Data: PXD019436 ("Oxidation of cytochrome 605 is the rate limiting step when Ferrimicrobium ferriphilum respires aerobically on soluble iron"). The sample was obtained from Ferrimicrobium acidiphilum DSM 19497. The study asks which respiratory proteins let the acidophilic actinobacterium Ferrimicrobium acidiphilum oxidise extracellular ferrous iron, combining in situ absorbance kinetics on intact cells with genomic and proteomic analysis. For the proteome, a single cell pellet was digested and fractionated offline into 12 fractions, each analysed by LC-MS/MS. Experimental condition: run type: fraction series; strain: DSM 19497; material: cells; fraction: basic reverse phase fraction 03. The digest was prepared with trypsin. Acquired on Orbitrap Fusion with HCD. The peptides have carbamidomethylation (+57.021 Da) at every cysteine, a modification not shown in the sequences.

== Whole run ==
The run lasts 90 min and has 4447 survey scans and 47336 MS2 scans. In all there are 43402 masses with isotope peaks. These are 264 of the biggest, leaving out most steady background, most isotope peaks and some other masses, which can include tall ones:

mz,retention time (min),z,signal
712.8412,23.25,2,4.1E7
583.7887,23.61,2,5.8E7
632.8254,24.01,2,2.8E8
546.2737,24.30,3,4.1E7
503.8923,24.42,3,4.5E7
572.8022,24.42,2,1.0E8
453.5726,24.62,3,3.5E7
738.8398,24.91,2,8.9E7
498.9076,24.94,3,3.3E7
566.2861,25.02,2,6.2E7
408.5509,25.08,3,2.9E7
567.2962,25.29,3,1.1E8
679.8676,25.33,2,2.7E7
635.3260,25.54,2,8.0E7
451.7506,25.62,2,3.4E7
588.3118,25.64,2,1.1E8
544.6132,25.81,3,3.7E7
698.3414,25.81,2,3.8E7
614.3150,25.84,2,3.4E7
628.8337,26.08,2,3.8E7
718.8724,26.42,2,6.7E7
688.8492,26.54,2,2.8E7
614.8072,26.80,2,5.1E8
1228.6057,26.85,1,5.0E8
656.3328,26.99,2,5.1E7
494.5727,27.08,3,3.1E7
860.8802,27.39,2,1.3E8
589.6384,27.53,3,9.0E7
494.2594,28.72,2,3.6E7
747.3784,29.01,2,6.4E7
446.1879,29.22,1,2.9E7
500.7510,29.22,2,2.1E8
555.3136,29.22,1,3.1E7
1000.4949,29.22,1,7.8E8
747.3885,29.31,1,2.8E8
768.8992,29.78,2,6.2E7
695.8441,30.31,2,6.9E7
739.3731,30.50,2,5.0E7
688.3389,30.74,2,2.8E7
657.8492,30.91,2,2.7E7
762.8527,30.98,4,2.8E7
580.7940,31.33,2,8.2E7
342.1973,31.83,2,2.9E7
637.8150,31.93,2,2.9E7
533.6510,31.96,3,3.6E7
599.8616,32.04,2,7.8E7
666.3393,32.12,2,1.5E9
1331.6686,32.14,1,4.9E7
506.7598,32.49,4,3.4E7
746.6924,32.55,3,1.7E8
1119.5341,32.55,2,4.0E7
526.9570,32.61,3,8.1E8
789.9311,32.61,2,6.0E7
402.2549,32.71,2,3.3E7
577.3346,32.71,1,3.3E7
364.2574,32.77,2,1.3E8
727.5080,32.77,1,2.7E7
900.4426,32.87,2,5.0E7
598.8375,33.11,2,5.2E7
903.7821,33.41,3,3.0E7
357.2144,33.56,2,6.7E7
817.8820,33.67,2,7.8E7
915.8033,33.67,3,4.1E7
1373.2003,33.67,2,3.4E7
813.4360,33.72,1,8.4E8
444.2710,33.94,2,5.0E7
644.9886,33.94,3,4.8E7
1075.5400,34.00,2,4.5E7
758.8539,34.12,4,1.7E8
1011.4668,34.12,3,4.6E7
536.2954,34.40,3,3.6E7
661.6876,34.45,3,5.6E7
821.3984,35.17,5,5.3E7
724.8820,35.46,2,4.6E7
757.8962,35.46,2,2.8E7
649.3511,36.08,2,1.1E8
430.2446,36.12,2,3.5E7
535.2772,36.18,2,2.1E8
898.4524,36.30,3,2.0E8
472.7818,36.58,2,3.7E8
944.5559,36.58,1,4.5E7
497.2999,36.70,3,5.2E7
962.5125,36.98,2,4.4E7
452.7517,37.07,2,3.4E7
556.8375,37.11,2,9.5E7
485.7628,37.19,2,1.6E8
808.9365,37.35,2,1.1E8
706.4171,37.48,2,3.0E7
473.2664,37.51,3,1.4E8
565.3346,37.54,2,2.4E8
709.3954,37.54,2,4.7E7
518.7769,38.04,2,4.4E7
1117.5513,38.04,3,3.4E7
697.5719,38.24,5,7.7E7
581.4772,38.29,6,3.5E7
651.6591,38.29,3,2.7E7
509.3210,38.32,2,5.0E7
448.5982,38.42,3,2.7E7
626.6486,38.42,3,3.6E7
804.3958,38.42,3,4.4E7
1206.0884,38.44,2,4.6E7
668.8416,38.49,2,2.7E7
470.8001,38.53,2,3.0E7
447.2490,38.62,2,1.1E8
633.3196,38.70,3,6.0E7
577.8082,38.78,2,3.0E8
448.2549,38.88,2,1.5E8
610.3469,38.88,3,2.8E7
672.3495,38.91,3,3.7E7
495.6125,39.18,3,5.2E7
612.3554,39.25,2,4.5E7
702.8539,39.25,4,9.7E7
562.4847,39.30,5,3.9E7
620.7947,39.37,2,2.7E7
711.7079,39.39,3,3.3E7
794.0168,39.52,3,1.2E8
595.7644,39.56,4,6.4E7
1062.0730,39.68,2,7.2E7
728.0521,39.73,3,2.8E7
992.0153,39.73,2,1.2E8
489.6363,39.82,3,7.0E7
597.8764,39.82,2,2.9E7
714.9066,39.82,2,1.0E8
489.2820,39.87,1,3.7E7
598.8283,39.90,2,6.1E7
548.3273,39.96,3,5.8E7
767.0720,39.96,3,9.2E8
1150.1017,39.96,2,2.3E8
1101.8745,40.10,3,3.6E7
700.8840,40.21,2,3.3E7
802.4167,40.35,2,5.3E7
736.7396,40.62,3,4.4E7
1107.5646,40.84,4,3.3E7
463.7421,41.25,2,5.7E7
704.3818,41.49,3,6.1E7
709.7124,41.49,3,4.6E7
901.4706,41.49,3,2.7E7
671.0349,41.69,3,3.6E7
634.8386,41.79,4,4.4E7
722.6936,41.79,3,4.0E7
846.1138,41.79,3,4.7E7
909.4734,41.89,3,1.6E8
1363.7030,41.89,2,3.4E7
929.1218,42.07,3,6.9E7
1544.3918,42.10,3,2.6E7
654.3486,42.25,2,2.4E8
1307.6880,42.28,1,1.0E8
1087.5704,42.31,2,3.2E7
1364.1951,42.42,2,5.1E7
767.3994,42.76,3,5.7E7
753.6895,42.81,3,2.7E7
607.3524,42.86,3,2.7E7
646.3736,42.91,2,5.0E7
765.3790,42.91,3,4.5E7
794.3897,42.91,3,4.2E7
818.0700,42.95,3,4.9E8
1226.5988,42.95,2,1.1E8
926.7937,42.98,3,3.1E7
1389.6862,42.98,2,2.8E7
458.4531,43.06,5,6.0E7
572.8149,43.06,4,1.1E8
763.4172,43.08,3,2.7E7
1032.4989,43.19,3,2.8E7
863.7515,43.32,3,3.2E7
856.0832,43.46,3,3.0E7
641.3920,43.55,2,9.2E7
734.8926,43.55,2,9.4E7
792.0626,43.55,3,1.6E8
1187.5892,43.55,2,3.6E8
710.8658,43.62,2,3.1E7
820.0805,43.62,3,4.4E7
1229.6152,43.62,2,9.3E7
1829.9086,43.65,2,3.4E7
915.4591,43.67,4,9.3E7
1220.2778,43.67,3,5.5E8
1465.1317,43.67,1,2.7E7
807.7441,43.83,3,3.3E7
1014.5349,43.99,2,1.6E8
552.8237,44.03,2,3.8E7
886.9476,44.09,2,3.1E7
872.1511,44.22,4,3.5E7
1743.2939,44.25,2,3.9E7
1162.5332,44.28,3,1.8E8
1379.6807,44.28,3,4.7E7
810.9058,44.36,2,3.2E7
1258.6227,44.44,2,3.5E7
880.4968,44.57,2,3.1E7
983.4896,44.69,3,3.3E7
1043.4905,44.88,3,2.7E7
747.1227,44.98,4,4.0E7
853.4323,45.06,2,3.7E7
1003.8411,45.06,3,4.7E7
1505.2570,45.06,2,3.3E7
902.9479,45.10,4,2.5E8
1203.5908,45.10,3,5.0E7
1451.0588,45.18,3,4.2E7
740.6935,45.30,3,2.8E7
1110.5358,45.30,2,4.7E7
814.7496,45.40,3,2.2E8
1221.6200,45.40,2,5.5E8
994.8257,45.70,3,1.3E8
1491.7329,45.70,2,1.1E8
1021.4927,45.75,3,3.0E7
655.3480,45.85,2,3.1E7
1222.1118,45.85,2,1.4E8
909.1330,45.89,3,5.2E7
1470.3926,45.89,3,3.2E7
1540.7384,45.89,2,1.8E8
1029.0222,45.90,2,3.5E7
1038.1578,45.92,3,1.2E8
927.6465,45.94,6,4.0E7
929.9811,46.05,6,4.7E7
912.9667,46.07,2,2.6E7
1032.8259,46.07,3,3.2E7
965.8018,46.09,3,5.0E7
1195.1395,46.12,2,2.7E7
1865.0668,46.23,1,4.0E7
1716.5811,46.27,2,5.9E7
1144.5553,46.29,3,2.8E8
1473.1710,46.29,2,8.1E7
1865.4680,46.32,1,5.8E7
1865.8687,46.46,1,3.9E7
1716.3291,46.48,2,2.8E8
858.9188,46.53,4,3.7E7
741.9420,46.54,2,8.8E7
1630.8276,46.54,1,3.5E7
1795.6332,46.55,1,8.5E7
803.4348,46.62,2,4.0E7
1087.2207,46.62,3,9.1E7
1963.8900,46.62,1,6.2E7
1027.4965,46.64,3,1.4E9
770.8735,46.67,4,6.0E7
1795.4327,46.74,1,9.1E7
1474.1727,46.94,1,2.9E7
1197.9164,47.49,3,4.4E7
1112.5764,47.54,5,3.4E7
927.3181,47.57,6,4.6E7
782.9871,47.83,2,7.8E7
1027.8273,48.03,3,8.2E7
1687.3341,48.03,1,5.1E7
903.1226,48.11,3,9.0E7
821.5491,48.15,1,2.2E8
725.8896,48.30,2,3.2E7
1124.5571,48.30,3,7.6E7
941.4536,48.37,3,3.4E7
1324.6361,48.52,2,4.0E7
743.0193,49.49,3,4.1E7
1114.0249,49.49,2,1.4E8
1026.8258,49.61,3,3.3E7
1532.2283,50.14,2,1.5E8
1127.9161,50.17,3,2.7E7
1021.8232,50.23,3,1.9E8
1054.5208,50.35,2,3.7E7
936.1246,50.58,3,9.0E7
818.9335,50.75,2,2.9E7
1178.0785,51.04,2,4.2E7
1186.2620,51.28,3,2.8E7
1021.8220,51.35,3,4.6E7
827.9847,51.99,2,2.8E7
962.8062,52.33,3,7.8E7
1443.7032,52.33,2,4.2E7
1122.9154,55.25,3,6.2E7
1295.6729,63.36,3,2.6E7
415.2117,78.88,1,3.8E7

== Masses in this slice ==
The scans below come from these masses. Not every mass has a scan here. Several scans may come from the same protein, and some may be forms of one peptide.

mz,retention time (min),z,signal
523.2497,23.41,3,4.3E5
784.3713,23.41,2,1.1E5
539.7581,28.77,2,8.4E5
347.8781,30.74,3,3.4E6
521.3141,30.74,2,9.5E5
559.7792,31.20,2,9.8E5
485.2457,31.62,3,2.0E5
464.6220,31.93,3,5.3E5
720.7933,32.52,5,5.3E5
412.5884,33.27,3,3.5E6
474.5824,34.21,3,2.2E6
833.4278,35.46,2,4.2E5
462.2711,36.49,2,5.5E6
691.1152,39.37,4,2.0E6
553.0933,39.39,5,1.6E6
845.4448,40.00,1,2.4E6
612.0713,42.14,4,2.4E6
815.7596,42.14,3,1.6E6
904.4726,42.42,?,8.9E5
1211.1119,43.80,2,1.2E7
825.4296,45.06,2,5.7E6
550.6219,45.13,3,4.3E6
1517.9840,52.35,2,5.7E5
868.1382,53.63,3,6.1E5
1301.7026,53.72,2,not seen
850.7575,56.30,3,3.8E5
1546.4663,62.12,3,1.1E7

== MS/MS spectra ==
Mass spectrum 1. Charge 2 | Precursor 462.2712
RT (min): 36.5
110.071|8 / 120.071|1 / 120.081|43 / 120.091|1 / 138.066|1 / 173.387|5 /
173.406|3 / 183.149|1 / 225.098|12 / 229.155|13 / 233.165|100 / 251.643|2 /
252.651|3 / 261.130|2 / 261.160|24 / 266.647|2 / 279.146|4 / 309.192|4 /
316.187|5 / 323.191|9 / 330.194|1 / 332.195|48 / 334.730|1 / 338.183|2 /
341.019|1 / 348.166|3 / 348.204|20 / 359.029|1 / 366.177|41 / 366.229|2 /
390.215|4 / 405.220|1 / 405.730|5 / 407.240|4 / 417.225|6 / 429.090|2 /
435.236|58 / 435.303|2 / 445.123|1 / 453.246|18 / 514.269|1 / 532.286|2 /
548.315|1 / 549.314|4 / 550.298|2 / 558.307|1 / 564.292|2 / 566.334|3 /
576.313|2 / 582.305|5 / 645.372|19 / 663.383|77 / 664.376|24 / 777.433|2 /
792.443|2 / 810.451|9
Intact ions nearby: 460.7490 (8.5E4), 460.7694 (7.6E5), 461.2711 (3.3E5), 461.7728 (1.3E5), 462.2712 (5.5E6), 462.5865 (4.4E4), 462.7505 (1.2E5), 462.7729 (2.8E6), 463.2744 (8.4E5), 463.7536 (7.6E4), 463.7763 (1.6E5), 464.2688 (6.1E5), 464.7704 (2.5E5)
What each peak is:
- y2 +PI, 229.16
- y3 +S, 316.19
- y4 +H, 453.25
- y5 +I, 566.33
- y6 +P, 663.38
- y6²⁺, 332.20
- y7 +F, 810.45
- y7²⁺, 405.73
- b2 +IF, 261.16
- b7, 792.44
- y4-H2O, 435.24
- y5-H2O, 548.32
- y6-H2O, 645.37
- y6-H2O²⁺, 323.19
- a2, 233.17
- int(HS), 225.10
- int(IHS), 338.18
- int(PIH), 348.20
- int(PIHSP), 532.29
- immonium H, 110.07
- immonium F, 120.08
Best candidate: IFPIHSPI
Estimated confidence: 0.99

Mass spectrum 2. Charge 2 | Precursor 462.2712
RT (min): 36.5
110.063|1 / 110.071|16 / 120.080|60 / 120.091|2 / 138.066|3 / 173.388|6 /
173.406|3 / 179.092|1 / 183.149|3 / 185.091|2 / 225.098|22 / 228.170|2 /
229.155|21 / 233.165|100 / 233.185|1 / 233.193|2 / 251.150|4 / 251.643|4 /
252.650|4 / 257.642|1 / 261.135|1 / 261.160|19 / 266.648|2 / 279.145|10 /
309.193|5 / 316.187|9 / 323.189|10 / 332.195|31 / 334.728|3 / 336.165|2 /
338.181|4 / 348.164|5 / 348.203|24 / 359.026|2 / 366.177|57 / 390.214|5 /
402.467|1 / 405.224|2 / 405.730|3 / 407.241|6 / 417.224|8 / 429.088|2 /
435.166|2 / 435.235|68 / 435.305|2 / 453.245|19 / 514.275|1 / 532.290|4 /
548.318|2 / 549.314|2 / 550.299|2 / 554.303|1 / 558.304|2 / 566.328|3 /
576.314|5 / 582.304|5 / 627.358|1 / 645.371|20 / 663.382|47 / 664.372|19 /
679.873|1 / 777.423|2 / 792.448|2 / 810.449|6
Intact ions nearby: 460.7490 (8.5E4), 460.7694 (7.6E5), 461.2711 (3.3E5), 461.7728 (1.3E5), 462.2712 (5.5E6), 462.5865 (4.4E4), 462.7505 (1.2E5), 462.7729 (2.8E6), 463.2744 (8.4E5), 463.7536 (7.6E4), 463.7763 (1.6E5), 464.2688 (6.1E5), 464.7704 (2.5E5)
The same precursor as scan 1 and at about the same time. The peaks in common include scan 1's y2, y3, y4, y5, y6, y6²⁺, y7 and y7²⁺.
What each peak is:
- y2 +PI, 229.16
- y3 +S, 316.19
- y4 +H, 453.25
- y5 +I, 566.33
- y6 +P, 663.38
- y6²⁺, 332.20
- y7 +F, 810.45
- y7²⁺, 405.73
- b2 +IF, 261.16
- b7, 792.45
- y4-H2O, 435.24
- y5-H2O, 548.32
- y6-H2O, 645.37
- y6-H2O²⁺, 323.19
- a2, 233.17
- int(SP), 185.09
- int(HS), 225.10
- int(IH), 251.15
- int(IHS), 338.18
- int(PIH), 348.20
- int(PIHSP), 532.29
- immonium H, 110.07
- immonium F, 120.08
Best candidate: IFPIHSPI
Estimated confidence: 0.99

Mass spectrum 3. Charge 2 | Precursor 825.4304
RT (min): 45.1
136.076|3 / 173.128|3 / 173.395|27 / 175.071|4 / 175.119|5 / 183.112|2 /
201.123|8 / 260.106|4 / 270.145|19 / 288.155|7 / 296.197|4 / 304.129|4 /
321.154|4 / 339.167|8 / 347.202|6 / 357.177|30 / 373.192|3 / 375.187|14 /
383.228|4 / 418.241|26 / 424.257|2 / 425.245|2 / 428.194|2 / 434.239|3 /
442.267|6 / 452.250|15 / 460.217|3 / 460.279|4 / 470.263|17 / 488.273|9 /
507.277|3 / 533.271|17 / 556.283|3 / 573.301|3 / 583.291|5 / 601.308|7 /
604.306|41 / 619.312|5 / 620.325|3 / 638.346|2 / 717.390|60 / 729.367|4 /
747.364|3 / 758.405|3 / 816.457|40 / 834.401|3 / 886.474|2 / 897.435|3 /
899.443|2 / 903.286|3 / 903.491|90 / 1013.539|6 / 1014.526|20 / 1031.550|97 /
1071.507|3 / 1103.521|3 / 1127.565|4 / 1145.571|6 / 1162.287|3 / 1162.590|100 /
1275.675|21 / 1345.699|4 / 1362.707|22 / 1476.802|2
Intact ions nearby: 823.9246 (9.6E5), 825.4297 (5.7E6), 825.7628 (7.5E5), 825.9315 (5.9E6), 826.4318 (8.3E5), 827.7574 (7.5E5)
What each peak is:
- y1 +R, 175.12
- y3 +TA, 347.20
- y4 +A, 418.24
- y5 +D, 533.27
- y6 +A, 604.31
- y7 +I, 717.39
- y8 +V, 816.46
- y9 +S, 903.49
- y9²⁺, 452.25
- y10 +Q, 1031.55
- y11 +M, 1162.59
- y12 +L, 1275.68
- y12²⁺, 638.35
- y13 +S, 1362.71
- b2 +SS, 175.07
- b3 +L, 288.16
- b4 +S, 375.19
- b5 +L, 488.27
- b6 +M, 619.31
- b7 +Q, 747.36
- b8 +S, 834.40
- y9-NH3, 886.47
- y10-H2O, 1013.54
- y10-NH3, 1014.53
- y10-H2O²⁺, 507.28
- y11-NH3, 1145.57
- b3-H2O, 270.15
- b4-H2O, 357.18
- b5-H2O, 470.26
- b6-H2O, 601.31
- b7-H2O, 729.37
- a5, 460.28
- int(SL-CO), 173.13
- int(SL-H2O), 183.11
- int(SL), 201.12
- int(MQ), 260.11
- int(LMQ), 373.19
Best candidate: SSLSLMQSVIADATAR
Estimated confidence: 0.99

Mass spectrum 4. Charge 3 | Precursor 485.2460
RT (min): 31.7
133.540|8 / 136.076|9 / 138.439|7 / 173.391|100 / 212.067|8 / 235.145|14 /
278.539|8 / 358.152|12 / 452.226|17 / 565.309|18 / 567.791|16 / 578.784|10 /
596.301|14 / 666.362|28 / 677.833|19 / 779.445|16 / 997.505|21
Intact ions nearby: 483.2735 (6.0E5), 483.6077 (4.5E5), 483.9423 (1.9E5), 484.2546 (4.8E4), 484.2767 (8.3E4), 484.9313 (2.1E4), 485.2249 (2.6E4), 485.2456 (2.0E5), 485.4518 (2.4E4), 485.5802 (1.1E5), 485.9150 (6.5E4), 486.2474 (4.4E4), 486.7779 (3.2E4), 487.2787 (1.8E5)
What each peak is:
- y3 +NYR, 452.23
- y4 +I, 565.31
- y5 +T, 666.36
- y6 +I, 779.45
- y7 +W[Dioxidation], 997.51
- y8²⁺ +H, 567.79
- y9²⁺ +G, 596.30
- y10²⁺ +Y, 677.83
- a2, 235.15
- int(YGH), 358.15
- immonium Y, 136.08
Best candidate: VYGHW[Dioxidation]ITINYR
Estimated confidence: 0.90

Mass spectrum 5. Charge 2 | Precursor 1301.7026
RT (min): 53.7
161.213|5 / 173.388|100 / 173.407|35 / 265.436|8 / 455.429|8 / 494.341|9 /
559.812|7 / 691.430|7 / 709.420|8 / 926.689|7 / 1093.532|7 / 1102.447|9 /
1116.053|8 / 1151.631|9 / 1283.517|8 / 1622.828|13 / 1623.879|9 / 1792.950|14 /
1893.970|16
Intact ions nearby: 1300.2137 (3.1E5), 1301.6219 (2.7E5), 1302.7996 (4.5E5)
What each peak is:
- y15, 1622.83
- y17 +GI, 1792.95
- y18 +T, 1893.97
- b7, 709.42
Best candidate: SQPVALITGITGQDGSYLAELLLDK
Estimated confidence: 0.60

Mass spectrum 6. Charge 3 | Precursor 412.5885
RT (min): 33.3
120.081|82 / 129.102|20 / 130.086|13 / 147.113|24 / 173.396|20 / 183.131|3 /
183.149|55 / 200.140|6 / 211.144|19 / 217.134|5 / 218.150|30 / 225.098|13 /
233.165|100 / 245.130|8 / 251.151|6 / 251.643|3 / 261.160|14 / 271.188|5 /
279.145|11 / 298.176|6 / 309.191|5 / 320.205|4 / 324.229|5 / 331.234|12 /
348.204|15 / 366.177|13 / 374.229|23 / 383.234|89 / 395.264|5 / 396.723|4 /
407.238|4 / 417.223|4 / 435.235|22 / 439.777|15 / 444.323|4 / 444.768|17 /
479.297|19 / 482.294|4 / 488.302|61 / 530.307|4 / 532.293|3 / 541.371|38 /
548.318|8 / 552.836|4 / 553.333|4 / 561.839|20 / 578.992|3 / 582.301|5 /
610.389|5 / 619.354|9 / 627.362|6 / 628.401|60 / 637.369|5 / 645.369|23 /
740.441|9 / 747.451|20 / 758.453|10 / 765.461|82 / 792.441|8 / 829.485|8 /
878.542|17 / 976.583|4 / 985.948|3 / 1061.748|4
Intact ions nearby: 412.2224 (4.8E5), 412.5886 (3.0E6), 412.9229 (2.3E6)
Against scan 1, this peptide measures about 312.22 Da heavier. The peaks in common include that scan's b2 and b7. Shifted by that mass, divided by the ion's charge: that scan's y2 to 541.37 (y5 here), y3 to 628.40 (y6 here), y4 to 765.46 (y7 here), y5 to 878.54 (y8 here), y6²⁺ to 488.30 (y9²⁺ here).
What each peak is:
- y1 +K, 147.11
- y2 +A, 218.15
- y3 +I, 331.23
- y4 +I, 444.32
- y5 +P, 541.37
- y5²⁺, 271.19
- y6 +S, 628.40
- y7 +H, 765.46
- y7²⁺, 383.23
- y8 +I, 878.54
- y8²⁺, 439.78
- y9²⁺ +P, 488.30
- y10²⁺ +F, 561.84
- b2 +IF, 261.16
- b7, 792.44
- b7²⁺, 396.72
- y1-H2O, 129.10
- y1-NH3, 130.09
- y2-H2O, 200.14
- y6-H2O, 610.39
- y7-H2O, 747.45
- y7-H2O²⁺, 374.23
- y9-H2O²⁺, 479.30
- y10-H2O²⁺, 552.84
- a2, 233.17
- int(PI-CO), 183.15
- int(PI), 211.14
- int(FP-CO), 217.13
- int(HS), 225.10
- int(FP), 245.13
- int(IH), 251.15
- int(SPI), 298.18
- int(PII), 324.23
- int(PIH), 348.20
- int(PIIA), 395.26
- int(PIHS), 435.24
- int(PIHSPI), 645.37
- immonium F, 120.08
- y10-H2O²⁺ isotope, 553.33
Best candidate: IFPIHSPIIAK
Estimated confidence: 0.99

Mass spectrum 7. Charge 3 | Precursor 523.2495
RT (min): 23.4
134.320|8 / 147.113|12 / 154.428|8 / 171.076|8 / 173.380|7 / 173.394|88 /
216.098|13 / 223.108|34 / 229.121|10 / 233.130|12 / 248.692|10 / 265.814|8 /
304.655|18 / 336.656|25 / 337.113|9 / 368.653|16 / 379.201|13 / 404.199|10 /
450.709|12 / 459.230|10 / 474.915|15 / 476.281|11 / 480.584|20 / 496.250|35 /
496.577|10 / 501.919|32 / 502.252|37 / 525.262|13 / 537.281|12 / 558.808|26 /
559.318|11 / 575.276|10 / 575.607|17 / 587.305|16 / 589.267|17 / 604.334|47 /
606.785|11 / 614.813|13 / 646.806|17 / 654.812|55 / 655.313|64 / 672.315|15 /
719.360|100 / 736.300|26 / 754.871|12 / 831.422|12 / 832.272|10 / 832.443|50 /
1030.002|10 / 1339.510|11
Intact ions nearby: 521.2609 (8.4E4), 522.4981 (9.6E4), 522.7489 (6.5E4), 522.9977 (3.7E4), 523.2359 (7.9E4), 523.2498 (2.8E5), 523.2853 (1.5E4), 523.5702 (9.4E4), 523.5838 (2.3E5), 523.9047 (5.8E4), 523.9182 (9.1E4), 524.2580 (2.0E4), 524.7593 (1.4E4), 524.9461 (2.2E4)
What each peak is:
- y1 +K, 147.11
- y5, 604.33
- y6 +D, 719.36
- y7 +L, 832.44
- y11²⁺, 646.81
- b5, 589.27
- b6 +M[Oxidation], 736.30
- b6²⁺, 368.65
- y5-NH3, 587.31
- p-CH4SO³⁺, 501.92
- p-CH4SO³⁺ isotope, 502.25
Best candidate: M[Oxidation]KPTDM[Oxidation]LDQESLK
Estimated confidence: 0.99

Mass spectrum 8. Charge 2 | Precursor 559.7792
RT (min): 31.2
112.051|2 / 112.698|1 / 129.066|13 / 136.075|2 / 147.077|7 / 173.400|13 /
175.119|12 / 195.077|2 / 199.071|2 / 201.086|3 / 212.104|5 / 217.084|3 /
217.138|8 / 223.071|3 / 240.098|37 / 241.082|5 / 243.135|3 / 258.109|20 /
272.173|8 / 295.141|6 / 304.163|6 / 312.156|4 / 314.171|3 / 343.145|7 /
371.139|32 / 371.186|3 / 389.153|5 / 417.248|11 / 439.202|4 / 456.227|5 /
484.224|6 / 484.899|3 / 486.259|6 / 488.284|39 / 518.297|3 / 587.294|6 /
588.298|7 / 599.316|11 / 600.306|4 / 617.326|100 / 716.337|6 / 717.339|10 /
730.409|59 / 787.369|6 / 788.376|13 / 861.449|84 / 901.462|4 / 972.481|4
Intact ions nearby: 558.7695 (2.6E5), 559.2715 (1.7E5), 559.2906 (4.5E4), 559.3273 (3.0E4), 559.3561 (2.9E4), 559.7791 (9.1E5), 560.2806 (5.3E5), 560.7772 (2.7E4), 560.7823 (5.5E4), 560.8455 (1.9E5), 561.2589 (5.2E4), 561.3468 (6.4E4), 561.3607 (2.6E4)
What each peak is:
- y1 +R, 175.12
- y2 +E, 304.16
- y3 +L, 417.25
- y4 +A, 488.28
- y5 +E, 617.33
- y6 +I, 730.41
- y7 +M, 861.45
- b2 +EQ, 258.11
- b3 +M, 389.15
- y5-H2O, 599.32
- y5-NH3, 600.31
- y8-NH3, 972.48
- y8-H2O²⁺, 486.26
- b2-H2O, 240.10
- b2-NH3, 241.08
- b3-H2O, 371.14
- b4-H2O, 484.22
- int(EA), 201.09
- int(IE), 243.14
- int(IEA), 314.17
Best candidate: EQMIEALER
Estimated confidence: 0.99

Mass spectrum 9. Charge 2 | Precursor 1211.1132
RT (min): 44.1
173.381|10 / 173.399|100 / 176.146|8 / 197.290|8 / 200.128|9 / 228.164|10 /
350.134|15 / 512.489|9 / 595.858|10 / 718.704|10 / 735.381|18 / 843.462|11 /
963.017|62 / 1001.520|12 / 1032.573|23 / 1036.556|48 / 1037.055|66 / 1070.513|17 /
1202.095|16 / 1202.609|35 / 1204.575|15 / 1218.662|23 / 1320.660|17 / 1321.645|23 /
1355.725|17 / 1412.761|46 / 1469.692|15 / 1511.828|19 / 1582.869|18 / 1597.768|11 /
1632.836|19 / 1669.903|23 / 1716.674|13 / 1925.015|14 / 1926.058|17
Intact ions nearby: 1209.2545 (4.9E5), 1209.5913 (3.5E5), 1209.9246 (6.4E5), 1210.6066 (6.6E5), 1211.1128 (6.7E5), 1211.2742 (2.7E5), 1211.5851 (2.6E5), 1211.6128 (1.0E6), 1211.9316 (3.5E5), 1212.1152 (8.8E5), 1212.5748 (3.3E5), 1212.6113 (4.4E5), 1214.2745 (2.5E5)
What each peak is:
- y7, 735.38
- y10 +ALI, 1032.57
- y12 +SV, 1218.66
- y13 +H, 1355.73
- y14 +G, 1412.76
- y15 +V, 1511.83
- y16 +A, 1582.87
- y17 +S, 1669.90
- y20 +PSA, 1925.02
- y20²⁺, 963.02
- y21²⁺ +F, 1036.56
- b3 +AYD, 350.13
- p-H2O²⁺, 1202.10
- p-NH3²⁺, 1202.61
- y21²⁺ isotope, 1037.06
Best candidate: AYDFPSASAVGHSVALIELGGGFR
Estimated confidence: 0.90

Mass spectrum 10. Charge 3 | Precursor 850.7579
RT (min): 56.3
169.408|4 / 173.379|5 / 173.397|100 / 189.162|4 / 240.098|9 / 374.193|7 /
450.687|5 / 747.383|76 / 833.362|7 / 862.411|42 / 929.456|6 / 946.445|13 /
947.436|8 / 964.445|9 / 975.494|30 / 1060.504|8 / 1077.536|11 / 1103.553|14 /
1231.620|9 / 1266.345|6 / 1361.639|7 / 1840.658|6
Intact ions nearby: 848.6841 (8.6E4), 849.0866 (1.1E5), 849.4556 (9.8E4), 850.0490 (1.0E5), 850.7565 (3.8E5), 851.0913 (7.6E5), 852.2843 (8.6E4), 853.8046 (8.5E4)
What each peak is:
- y7, 747.38
- y7²⁺, 374.19
- y8 +D, 862.41
- y9 +L, 975.49
- y10 +Q, 1103.55
- y11 +Q, 1231.62
- b8, 964.45
- b9 +L, 1077.54
- b8-H2O, 946.45
- b9-NH3, 1060.50
Best candidate: MNFEELSLLIEQQLDPSSMVAR
Estimated confidence: 0.90

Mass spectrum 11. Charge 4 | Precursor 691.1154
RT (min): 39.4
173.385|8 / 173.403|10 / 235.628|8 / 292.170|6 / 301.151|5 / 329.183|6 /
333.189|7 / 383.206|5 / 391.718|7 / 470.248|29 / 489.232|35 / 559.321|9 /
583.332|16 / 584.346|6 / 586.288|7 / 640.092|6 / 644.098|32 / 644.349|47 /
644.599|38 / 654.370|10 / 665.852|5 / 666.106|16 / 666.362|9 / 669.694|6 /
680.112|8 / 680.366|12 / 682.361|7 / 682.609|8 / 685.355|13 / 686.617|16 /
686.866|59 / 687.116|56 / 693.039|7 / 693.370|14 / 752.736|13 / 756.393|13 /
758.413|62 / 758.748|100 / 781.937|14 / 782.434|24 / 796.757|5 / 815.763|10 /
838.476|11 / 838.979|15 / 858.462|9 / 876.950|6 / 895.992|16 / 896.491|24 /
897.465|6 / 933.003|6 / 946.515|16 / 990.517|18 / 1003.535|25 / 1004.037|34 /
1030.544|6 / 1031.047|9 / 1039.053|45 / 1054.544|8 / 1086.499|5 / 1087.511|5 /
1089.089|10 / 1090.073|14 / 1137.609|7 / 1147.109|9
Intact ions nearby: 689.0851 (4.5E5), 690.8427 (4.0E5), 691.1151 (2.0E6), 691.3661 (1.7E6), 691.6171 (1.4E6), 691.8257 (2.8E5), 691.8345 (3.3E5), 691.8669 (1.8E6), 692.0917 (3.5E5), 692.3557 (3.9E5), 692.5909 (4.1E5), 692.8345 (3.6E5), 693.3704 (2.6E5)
What each peak is:
- y3 +TGR, 333.19
- y4 +H, 470.25
- y4²⁺, 235.63
- y5 +L, 583.33
- y5²⁺, 292.17
- y6 +A, 654.37
- y7 +Q, 782.43
- y7²⁺, 391.72
- y8 +D, 897.47
- y13²⁺, 781.94
- y14²⁺ +L, 838.48
- y14³⁺, 559.32
- y15²⁺ +D, 895.99
- y16²⁺ +T, 946.52
- y17²⁺ +N, 1003.54
- y18²⁺ +A, 1039.05
- y18³⁺, 693.04
- y20³⁺ +PV, 758.41
- y21³⁺ +D, 796.76
- y22³⁺ +G, 815.76
- y23³⁺ +K, 858.46
- y23⁴⁺, 644.10
- y24⁴⁺ +S, 665.85
- b5, 489.23
- b6 +P, 586.29
- b7 +V, 685.36
- b8 +A, 756.39
- b17²⁺, 933.00
- b18²⁺ +D, 990.52
- b19²⁺ +Q, 1054.54
- b20²⁺ +A, 1090.07
- y7-NH3²⁺, 383.21
- y18-NH3²⁺, 1030.54
- b21-H2O²⁺, 1137.61
- p-H2O⁴⁺, 686.62
- p-NH3⁴⁺, 686.87
- int(KGD), 301.15
- y23⁴⁺ isotope, 644.35
- y23⁴⁺ 2nd isotope, 644.60
- y24⁴⁺ isotope, 666.11
- y24⁴⁺ 2nd isotope, 666.36
- p-NH3⁴⁺ isotope, 687.12
- y18³⁺ isotope, 693.37
- y20³⁺ isotope, 758.75
- y14²⁺ isotope, 838.98
- y15²⁺ isotope, 896.49
- y17²⁺ isotope, 1004.04
- y18-NH3²⁺ isotope, 1031.05
Best candidate: TSKGDPVANTDLWRPLLDQALHTGR
Estimated confidence: 0.99

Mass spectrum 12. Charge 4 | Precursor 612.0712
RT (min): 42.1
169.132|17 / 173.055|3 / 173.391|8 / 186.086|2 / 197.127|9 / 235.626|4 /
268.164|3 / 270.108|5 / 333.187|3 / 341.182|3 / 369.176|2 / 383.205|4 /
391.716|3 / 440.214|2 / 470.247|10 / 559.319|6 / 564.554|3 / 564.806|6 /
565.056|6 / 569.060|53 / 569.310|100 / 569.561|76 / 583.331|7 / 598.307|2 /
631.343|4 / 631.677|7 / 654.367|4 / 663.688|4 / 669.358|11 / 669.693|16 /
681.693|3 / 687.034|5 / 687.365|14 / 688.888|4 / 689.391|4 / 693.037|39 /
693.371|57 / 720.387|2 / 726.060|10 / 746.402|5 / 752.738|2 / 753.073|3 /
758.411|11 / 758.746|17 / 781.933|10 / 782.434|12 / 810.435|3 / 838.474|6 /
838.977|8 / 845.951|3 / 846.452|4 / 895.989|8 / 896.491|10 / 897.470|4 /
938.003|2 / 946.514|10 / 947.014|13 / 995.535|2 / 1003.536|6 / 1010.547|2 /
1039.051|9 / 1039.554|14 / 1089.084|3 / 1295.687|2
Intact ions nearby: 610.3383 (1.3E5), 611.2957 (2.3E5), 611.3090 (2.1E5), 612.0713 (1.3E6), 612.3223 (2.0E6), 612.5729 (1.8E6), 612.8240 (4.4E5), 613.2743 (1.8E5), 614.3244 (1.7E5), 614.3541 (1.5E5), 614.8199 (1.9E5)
Against scan 11, this peptide measures about 316.18 Da lighter. Shared peaks include that scan's y14²⁺, y14³⁺, y15²⁺, y16²⁺, y17²⁺, y18²⁺, y18³⁺ and y20³⁺. Shifted by that mass: scan 11's b5 to 173.06 (b2 here), b6 to 270.11 (b3 here), b7 to 369.18 (b4 here), b8 to 440.21 (b5 here).
What each peak is:
- y3 +TGR, 333.19
- y4 +H, 470.25
- y4²⁺, 235.63
- y5 +L, 583.33
- y6 +A, 654.37
- y7 +Q, 782.43
- y7²⁺, 391.72
- y9 +LD, 1010.55
- y12²⁺ +RPL, 688.89
- y13²⁺ +W, 781.93
- y14²⁺ +L, 838.47
- y14³⁺, 559.32
- y15²⁺ +D, 895.99
- y16²⁺ +T, 946.51
- y16³⁺, 631.34
- y17²⁺ +N, 1003.54
- y17³⁺, 669.36
- y18²⁺ +A, 1039.05
- y18³⁺, 693.04
- y19³⁺ +V, 726.06
- y20³⁺ +P, 758.41
- y20⁴⁺, 569.06
- b2 +GD, 173.06
- b3 +P, 270.11
- b4 +V, 369.18
- b5 +A, 440.21
- y7-NH3²⁺, 383.21
- y16-NH3²⁺, 938.00
- a4, 341.18
- int(PVA), 268.16
- y20⁴⁺ isotope, 569.31
- y20⁴⁺ 2nd isotope, 569.56
- y16³⁺ isotope, 631.68
- y17³⁺ isotope, 669.69
- y12²⁺ isotope, 689.39
- y18³⁺ isotope, 693.37
- y20³⁺ isotope, 758.75
- y14²⁺ isotope, 838.98
- y15²⁺ isotope, 896.49
- y16²⁺ isotope, 947.01
- y18²⁺ isotope, 1039.55
Best candidate: GDPVANTDLWRPLLDQALHTGR
Estimated confidence: 0.99

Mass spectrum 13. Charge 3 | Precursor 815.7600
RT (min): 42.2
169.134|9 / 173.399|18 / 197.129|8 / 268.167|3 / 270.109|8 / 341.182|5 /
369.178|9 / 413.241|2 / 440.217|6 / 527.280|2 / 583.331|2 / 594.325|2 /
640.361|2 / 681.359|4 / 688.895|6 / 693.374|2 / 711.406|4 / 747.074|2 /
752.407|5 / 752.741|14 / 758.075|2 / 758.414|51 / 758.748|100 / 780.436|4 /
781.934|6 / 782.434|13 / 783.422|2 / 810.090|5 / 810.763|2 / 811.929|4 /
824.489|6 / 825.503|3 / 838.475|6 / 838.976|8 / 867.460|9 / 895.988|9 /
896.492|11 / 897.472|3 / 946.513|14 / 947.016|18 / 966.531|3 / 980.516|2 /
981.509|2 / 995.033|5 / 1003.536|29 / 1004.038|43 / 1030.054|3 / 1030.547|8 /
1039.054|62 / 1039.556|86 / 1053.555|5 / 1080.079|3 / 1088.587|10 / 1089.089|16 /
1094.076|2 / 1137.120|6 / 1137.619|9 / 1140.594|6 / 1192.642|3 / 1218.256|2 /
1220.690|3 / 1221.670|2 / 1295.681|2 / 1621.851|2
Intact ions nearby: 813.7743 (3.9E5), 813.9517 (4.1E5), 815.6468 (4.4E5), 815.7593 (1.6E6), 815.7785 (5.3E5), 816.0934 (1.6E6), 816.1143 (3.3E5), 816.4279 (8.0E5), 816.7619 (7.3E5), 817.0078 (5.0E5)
The same neutral mass as scan 12, in a different charge state and at about the same time. Shared peaks include scan 12's y12²⁺, y13²⁺, y14²⁺, y15²⁺, y16²⁺, y17²⁺, y18²⁺ and y20³⁺.
What each peak is:
- y5, 583.33
- y7 +QA, 782.43
- y12²⁺, 688.90
- y13²⁺ +W, 781.93
- y14²⁺ +L, 838.48
- y15²⁺ +D, 895.99
- y16²⁺ +T, 946.51
- y17²⁺ +N, 1003.54
- y18²⁺ +A, 1039.05
- y19²⁺ +V, 1088.59
- y20²⁺ +P, 1137.12
- y20³⁺, 758.41
- b3 +GDP, 270.11
- b4 +V, 369.18
- b5 +A, 440.22
- y18-H2O²⁺, 1030.05
- y18-NH3²⁺, 1030.55
- y19-NH3²⁺, 1080.08
- a4, 341.18
- p-NH3³⁺, 810.09
- int(PVA), 268.17
- y20³⁺ isotope, 758.75
- y14²⁺ isotope, 838.98
- y15²⁺ isotope, 896.49
- y16²⁺ isotope, 947.02
- y17²⁺ isotope, 1004.04
- y18²⁺ isotope, 1039.56
- y19²⁺ isotope, 1089.09
- y20²⁺ isotope, 1137.62
Best candidate: GDPVANTDLWRPLLDQALHTGR
Estimated confidence: 0.99

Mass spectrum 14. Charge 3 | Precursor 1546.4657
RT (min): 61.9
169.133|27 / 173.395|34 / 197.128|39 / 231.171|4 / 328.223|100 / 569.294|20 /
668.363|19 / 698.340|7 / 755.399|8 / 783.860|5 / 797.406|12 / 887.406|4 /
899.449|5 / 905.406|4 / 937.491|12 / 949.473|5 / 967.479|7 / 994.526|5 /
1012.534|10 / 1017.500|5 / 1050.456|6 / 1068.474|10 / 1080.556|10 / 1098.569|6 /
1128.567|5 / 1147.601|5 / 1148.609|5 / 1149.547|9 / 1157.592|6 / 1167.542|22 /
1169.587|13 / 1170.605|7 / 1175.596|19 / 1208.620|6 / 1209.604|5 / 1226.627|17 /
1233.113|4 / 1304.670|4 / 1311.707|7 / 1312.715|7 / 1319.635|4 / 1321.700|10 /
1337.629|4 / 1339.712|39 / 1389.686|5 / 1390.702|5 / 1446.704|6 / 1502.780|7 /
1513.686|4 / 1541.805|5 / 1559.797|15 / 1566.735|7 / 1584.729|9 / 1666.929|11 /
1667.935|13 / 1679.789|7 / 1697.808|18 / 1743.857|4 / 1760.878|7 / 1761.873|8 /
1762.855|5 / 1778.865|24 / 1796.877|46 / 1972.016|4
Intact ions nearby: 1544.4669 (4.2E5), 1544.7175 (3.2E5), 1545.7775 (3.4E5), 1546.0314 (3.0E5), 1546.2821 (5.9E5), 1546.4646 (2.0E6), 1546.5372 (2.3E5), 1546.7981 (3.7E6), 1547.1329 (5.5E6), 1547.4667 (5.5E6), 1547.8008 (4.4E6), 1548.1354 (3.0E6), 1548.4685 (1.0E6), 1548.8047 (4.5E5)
What each peak is: none
Best candidate: unassigned

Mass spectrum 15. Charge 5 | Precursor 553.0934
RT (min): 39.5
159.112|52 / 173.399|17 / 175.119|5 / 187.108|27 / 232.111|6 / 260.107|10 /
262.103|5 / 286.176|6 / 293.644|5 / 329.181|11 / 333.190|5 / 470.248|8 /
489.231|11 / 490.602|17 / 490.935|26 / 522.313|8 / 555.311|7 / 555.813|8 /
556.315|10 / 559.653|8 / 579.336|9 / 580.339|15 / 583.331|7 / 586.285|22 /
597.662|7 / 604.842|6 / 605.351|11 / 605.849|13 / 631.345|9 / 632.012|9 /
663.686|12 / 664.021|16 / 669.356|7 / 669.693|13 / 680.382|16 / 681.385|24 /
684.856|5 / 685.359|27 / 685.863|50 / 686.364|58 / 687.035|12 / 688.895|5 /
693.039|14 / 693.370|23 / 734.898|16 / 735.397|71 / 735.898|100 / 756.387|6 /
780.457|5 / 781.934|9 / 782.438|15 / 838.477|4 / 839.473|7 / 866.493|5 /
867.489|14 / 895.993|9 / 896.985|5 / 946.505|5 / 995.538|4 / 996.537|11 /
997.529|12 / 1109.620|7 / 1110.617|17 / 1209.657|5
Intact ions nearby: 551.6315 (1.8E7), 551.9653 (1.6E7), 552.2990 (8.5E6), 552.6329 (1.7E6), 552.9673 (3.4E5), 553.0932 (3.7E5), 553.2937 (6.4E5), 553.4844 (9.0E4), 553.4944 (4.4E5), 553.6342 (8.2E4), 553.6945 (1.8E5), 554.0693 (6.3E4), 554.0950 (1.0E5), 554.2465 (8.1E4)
Same neutral mass as scan 11, at another charge and at about the same time. Shared peaks include scan 11's y4, y5, y7, y13²⁺, y14²⁺, y15²⁺, y16²⁺ and y18³⁺.
What each peak is:
- y1 +R, 175.12
- y3 +TG, 333.19
- y4 +H, 470.25
- y5 +L, 583.33
- y7 +QA, 782.44
- y12²⁺, 688.90
- y13²⁺ +W, 781.93
- y14²⁺ +L, 838.48
- y15²⁺ +D, 895.99
- y15³⁺, 597.66
- y16²⁺ +T, 946.51
- y16³⁺, 631.35
- y17³⁺ +N, 669.36
- y18³⁺ +A, 693.04
- b5, 489.23
- b6 +P, 586.29
- b6²⁺, 293.64
- b7 +V, 685.36
- b8 +A, 756.39
- y12-NH3²⁺, 680.38
- y17³⁺ isotope, 669.69
- y18³⁺ isotope, 693.37
Best candidate: TSKGDPVANTDLWRPLLDQALHTGR
Estimated confidence: 0.99
Probably mixed in: SVVCVLESVTGPLHR, charge 3, m/z 551.63; its peaks: b2 187.11, b3 286.18, y4 522.31, y5 579.34, y8 866.49

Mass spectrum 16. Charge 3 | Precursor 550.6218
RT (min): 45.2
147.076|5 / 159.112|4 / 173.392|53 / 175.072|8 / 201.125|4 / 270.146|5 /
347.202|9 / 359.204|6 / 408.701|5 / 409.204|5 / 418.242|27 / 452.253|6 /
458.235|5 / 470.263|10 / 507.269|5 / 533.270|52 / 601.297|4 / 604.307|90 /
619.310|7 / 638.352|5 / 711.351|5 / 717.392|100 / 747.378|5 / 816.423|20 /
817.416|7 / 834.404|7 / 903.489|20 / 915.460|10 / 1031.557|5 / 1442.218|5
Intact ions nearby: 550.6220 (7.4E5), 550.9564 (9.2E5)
Same neutral mass as scan 3, in a different charge state and at about the same time. Shared peaks include that scan's y4, y5, y6, y7, y9, y9²⁺, y10 and y12²⁺.
What each peak is:
- y3 +TAR, 347.20
- y4 +A, 418.24
- y5 +D, 533.27
- y6 +A, 604.31
- y7 +I, 717.39
- y7²⁺, 359.20
- y9 +SV, 903.49
- y9²⁺, 452.25
- y10 +Q, 1031.56
- y12²⁺ +LM, 638.35
- b2 +SS, 175.07
- b6, 619.31
- b7 +Q, 747.38
- b8 +S, 834.40
- y10-H2O²⁺, 507.27
- b3-H2O, 270.15
- b5-H2O, 470.26
- b6-H2O, 601.30
- b9-H2O, 915.46
- a2, 147.08
- int(SL), 201.13
Best candidate: SSLSLMQSVIADATAR
Estimated confidence: 0.99

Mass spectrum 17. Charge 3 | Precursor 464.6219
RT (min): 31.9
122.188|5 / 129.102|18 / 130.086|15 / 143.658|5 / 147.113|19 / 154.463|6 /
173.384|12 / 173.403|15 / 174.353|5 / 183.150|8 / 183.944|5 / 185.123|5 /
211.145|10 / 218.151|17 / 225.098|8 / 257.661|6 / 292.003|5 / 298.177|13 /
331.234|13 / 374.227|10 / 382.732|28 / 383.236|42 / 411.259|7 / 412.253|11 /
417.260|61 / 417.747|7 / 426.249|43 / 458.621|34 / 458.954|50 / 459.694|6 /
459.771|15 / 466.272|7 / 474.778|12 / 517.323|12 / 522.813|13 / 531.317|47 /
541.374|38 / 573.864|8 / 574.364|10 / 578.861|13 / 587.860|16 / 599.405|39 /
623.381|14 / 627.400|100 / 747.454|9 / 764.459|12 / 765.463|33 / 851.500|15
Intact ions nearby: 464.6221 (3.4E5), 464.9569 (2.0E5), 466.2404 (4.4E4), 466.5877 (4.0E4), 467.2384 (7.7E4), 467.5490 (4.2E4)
Compared with scan 6, this peptide measures about 156.10 Da heavier. The peaks in common include that scan's y1, y2, y3, y5, y7 and y7²⁺. Shifted by that mass, divided by the ion's charge: scan 6's b2 to 417.26 (b3 here), b7²⁺ to 474.78 (b8²⁺ here).
What each peak is:
- y1 +K, 147.11
- y2 +A, 218.15
- y3 +I, 331.23
- y5 +PI, 541.37
- y7 +HS, 765.46
- y7²⁺, 383.24
- b3 +RIF, 417.26
- b4²⁺ +P, 257.66
- b5 +I, 627.40
- b6 +H, 764.46
- b6²⁺, 382.73
- b7 +S, 851.50
- b7²⁺, 426.25
- b8²⁺ +P, 474.78
- b9²⁺ +I, 531.32
- b10²⁺ +I, 587.86
- b11²⁺ +A, 623.38
- y1-H2O, 129.10
- y1-NH3, 130.09
- y7-H2O, 747.45
- y7-H2O²⁺, 374.23
- b10-H2O²⁺, 578.86
- a5, 599.41
- p-H2O³⁺, 458.62
- p-NH3³⁺, 458.95
- int(PI-CO), 183.15
- int(PI), 211.15
- int(HS), 225.10
- int(SPI), 298.18
- int(SPII), 411.26
Best candidate: RIFPIHSPIIAK
Estimated confidence: 0.99

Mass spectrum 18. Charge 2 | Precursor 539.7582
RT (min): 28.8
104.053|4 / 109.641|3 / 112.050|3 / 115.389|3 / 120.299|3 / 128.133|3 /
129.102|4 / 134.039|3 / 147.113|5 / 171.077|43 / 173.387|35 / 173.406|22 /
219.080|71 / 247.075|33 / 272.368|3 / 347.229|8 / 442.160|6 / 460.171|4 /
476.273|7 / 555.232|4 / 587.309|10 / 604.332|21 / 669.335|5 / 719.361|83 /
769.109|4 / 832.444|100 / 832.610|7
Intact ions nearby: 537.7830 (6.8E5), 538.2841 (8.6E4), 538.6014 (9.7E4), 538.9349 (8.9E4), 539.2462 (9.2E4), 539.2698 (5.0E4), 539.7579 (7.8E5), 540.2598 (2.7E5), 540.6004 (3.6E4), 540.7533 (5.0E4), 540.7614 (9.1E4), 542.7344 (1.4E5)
Relative to scan 7, this peptide measures about 489.22 Da lighter. Shared peaks include that scan's y1, y5, y6 and y7. Moved by the same mass: scan 7's b6 to 247.08 (b2 here).
What each peak is:
- y1 +K, 147.11
- y3 +SL, 347.23
- y4 +E, 476.27
- y5 +Q, 604.33
- y6 +D, 719.36
- y7 +L, 832.44
- b2 +DM, 247.08
- y1-H2O, 129.10
- y5-NH3, 587.31
- a2, 219.08
- int(DQES), 460.17
- immonium M, 104.05
Best candidate: DMLDQESLK
Estimated confidence: 0.99

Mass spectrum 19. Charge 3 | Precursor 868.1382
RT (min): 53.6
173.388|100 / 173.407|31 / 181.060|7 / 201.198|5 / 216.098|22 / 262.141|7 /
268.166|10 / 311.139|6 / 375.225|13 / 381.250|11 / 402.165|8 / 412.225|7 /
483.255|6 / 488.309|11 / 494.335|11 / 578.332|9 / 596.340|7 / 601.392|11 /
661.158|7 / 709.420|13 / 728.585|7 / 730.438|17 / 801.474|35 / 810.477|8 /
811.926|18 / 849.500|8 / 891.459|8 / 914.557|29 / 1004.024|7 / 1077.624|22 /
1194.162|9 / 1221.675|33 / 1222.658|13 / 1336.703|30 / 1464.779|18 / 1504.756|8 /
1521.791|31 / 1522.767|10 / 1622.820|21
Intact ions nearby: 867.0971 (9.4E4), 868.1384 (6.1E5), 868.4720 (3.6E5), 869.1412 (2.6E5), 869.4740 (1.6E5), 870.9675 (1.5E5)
What each peak is:
- y2 +DK, 262.14
- y3 +L, 375.23
- y4 +L, 488.31
- y5 +L, 601.39
- y6 +E, 730.44
- y7 +A, 801.47
- y8 +L, 914.56
- y9 +Y, 1077.62
- y11 +GS, 1221.68
- y12 +D, 1336.70
- y13 +Q, 1464.78
- y14 +G, 1521.79
- y15 +T, 1622.82
- y15²⁺, 811.93
- y19²⁺, 1004.02
- y23²⁺, 1194.16
- b2 +SQ, 216.10
- b4 +PV, 412.23
- b5 +A, 483.26
- b6 +L, 596.34
- b7 +I, 709.42
- b8 +T, 810.48
- y14-NH3, 1504.76
- b6-H2O, 578.33
- int(PVA), 268.17
- int(PVAL), 381.25
- int(TGQD), 402.17
- int(PVALI), 494.34
Best candidate: SQPVALITGITGQDGSYLAELLLDK
Estimated confidence: 0.99

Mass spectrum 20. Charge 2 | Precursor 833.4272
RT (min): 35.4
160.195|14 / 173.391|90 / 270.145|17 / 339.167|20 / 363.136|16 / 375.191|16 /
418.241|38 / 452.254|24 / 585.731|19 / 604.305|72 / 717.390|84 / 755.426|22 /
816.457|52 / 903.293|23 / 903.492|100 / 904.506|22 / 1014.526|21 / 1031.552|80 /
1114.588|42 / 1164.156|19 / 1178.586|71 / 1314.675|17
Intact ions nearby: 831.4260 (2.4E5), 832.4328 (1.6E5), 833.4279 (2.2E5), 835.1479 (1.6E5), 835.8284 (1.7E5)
Relative to scan 3, this peptide measures about 15.99 Da heavier. Shared peaks include that scan's b4, y4, y6, y7, y8, y9, y9²⁺ and y10. Shifted by that mass: that scan's y11 to 1178.59.
What each peak is:
- y4, 418.24
- y6 +AD, 604.31
- y7 +I, 717.39
- y8 +V, 816.46
- y9 +S, 903.49
- y9²⁺, 452.25
- y10 +Q, 1031.55
- y11 +M[Oxidation], 1178.59
- b4, 375.19
- y10-NH3, 1014.53
- y11-CH4SO, 1114.59
- b3-H2O, 270.15
- int(M[Oxidation]QS), 363.14
Best candidate: SSLSLM[Oxidation]QSVIADATAR
Estimated confidence: 0.99

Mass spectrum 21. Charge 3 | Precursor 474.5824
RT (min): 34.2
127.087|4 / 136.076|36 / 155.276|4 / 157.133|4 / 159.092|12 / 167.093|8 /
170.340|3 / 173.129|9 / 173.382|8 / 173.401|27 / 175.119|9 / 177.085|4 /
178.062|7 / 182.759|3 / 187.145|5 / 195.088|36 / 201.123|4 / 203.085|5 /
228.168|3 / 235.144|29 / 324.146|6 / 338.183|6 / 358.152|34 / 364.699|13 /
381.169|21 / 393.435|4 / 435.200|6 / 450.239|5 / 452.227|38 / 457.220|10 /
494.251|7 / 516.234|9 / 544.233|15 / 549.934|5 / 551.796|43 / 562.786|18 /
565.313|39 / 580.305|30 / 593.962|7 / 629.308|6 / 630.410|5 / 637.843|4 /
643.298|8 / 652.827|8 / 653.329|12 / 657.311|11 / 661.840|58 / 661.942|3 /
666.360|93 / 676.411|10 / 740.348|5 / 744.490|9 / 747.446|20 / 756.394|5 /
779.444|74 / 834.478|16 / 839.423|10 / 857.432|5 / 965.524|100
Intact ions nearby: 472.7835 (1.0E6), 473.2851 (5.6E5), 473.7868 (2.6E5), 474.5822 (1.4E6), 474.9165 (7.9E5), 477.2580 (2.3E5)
Compared with scan 4, this peptide measures about 31.99 Da lighter. Recurring here: scan 4's y3, y4, y5 and y6. Shifted by that mass, divided by the ion's charge: that scan's y7 to 965.52, y8²⁺ to 551.80, y9²⁺ to 580.31, y10²⁺ to 661.84.
What each peak is:
- y1 +R, 175.12
- y2 +Y, 338.18
- y3 +N, 452.23
- y4 +I, 565.31
- y5 +T, 666.36
- y6 +I, 779.44
- y7 +W, 965.52
- y8²⁺ +H, 551.80
- y9²⁺ +G, 580.31
- y10²⁺ +Y, 661.84
- b4, 457.22
- b5 +W, 643.30
- b6 +I, 756.39
- b7 +T, 857.43
- y3-NH3, 435.20
- y10-H2O²⁺, 652.83
- y10-NH3²⁺, 653.33
- b7-H2O, 839.42
- a2, 235.14
- int(GH-CO), 167.09
- int(GH), 195.09
- int(HW), 324.15
- int(YGH), 358.15
- int(GHW), 381.17
- int(GHWI), 494.25
- int(YGHW), 544.23
- immonium Y, 136.08
- immonium W, 159.09
Best candidate: VYGHWITINYR
Estimated confidence: 0.99
Probably mixed in: LSALLTAMK, charge 2, m/z 474.28; its peaks: b2 201.12, y4 450.24, y6 676.41, y7 747.45, y8 834.48

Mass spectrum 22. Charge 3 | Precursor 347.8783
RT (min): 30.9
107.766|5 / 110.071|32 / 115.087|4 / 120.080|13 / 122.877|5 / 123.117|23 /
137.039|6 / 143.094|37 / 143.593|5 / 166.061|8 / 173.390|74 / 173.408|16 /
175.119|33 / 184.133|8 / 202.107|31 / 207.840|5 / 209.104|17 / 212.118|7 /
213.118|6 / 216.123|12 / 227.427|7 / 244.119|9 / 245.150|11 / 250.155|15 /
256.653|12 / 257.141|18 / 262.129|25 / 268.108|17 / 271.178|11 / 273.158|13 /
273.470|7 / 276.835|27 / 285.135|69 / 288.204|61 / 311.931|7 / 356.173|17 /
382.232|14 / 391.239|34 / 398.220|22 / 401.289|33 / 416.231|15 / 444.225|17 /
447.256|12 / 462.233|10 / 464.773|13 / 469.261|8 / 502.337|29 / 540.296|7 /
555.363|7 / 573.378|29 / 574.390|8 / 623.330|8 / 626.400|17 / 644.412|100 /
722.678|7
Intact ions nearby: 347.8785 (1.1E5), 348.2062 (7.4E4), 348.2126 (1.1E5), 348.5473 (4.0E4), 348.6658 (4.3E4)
What each peak is:
- y1 +R, 175.12
- y2 +I, 288.20
- y3 +L, 401.29
- y4 +T, 502.34
- y5 +A, 573.38
- y6 +A, 644.41
- y7²⁺ +H, 391.24
- y8²⁺ +F, 464.77
- b3 +LFH, 398.22
- b4 +A, 469.26
- b5 +A, 540.30
- y2-NH3, 271.18
- y5-H2O, 555.36
- y6-H2O, 626.40
- y7-H2O²⁺, 382.23
- b6-H2O, 623.33
- int(HA), 209.10
- int(FH-CO), 257.14
- int(FH), 285.14
- int(FHA), 356.17
- immonium H, 110.07
- immonium F, 120.08
Best candidate: LFHAATLIR
Estimated confidence: 0.99

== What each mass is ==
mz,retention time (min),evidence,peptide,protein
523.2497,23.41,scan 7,M[Oxidation]KPTDM[Oxidation]LDQESLK,rplS
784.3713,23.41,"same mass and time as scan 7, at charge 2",M[Oxidation]KPTDM[Oxidation]LDQESLK,rplS
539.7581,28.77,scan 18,DMLDQESLK,rplS
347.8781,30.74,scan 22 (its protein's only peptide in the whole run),LFHAATLIR,Uncharacterized protein (A0A0D8FRH0) (rests on one peptide)
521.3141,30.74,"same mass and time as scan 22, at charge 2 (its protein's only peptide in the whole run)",LFHAATLIR,Uncharacterized protein (A0A0D8FRH0) (rests on one peptide)
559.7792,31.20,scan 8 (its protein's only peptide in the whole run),EQMIEALER,ylmA (rests on one peptide)
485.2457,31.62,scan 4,VYGHW[Dioxidation]ITINYR,gmd
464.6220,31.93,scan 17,RIFPIHSPIIAK,rplS
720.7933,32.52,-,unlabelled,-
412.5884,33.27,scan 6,IFPIHSPIIAK,rplS
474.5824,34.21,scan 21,VYGHWITINYR,gmd
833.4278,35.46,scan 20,SSLSLM[Oxidation]QSVIADATAR,pcp4
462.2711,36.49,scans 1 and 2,IFPIHSPI,rplS
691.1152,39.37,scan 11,TSKGDPVANTDLWRPLLDQALHTGR,rnhA
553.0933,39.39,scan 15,TSKGDPVANTDLWRPLLDQALHTGR,rnhA
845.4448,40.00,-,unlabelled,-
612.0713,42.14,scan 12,GDPVANTDLWRPLLDQALHTGR,rnhA
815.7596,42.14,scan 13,GDPVANTDLWRPLLDQALHTGR,rnhA
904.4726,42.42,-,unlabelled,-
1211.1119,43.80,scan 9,AYDFPSASAVGHSVALIELGGGFR,pcp4
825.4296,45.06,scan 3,SSLSLMQSVIADATAR,pcp4
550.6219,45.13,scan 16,SSLSLMQSVIADATAR,pcp4
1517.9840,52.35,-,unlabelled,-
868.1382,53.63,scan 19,SQPVALITGITGQDGSYLAELLLDK,gmd
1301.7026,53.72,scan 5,SQPVALITGITGQDGSYLAELLLDK (uncertain),"gmd, if the peptide is right"
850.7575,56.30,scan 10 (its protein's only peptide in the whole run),MNFEELSLLIEQQLDPSSMVAR,XdhC Rossmann domain-containing protein (A0A0D8FY90) (rests on one peptide)
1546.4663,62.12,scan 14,unlabelled,-

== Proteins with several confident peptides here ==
- Scans 1, 2, 6, 7, 17 and 18: 5 peptides of Large ribosomal subunit protein bL19 (rplS, A0A0D8FVM7). These scans cover residues 1-13 and 71-82 of its 113 residues.
- Scans 3, 9, 16 and 20: 2 peptides of Pseudomonalisin (pcp4, A0A0D8FTV2). These scans cover residues 140-163 and 263-278 of its 483 residues.
- Scans 4, 19 and 21: 2 peptides of GDP-mannose 4,6-dehydratase (gmd, A0A0D8FTD5). These scans cover residues 2-26 and 154-164 of its 324 residues. Scan 5 may belong here too.
- Scans 11, 12, 13 and 15: 2 peptides of ribonuclease H (rnhA, A0A0D8FYI5). These scans cover residues 51-75 of its 105 residues.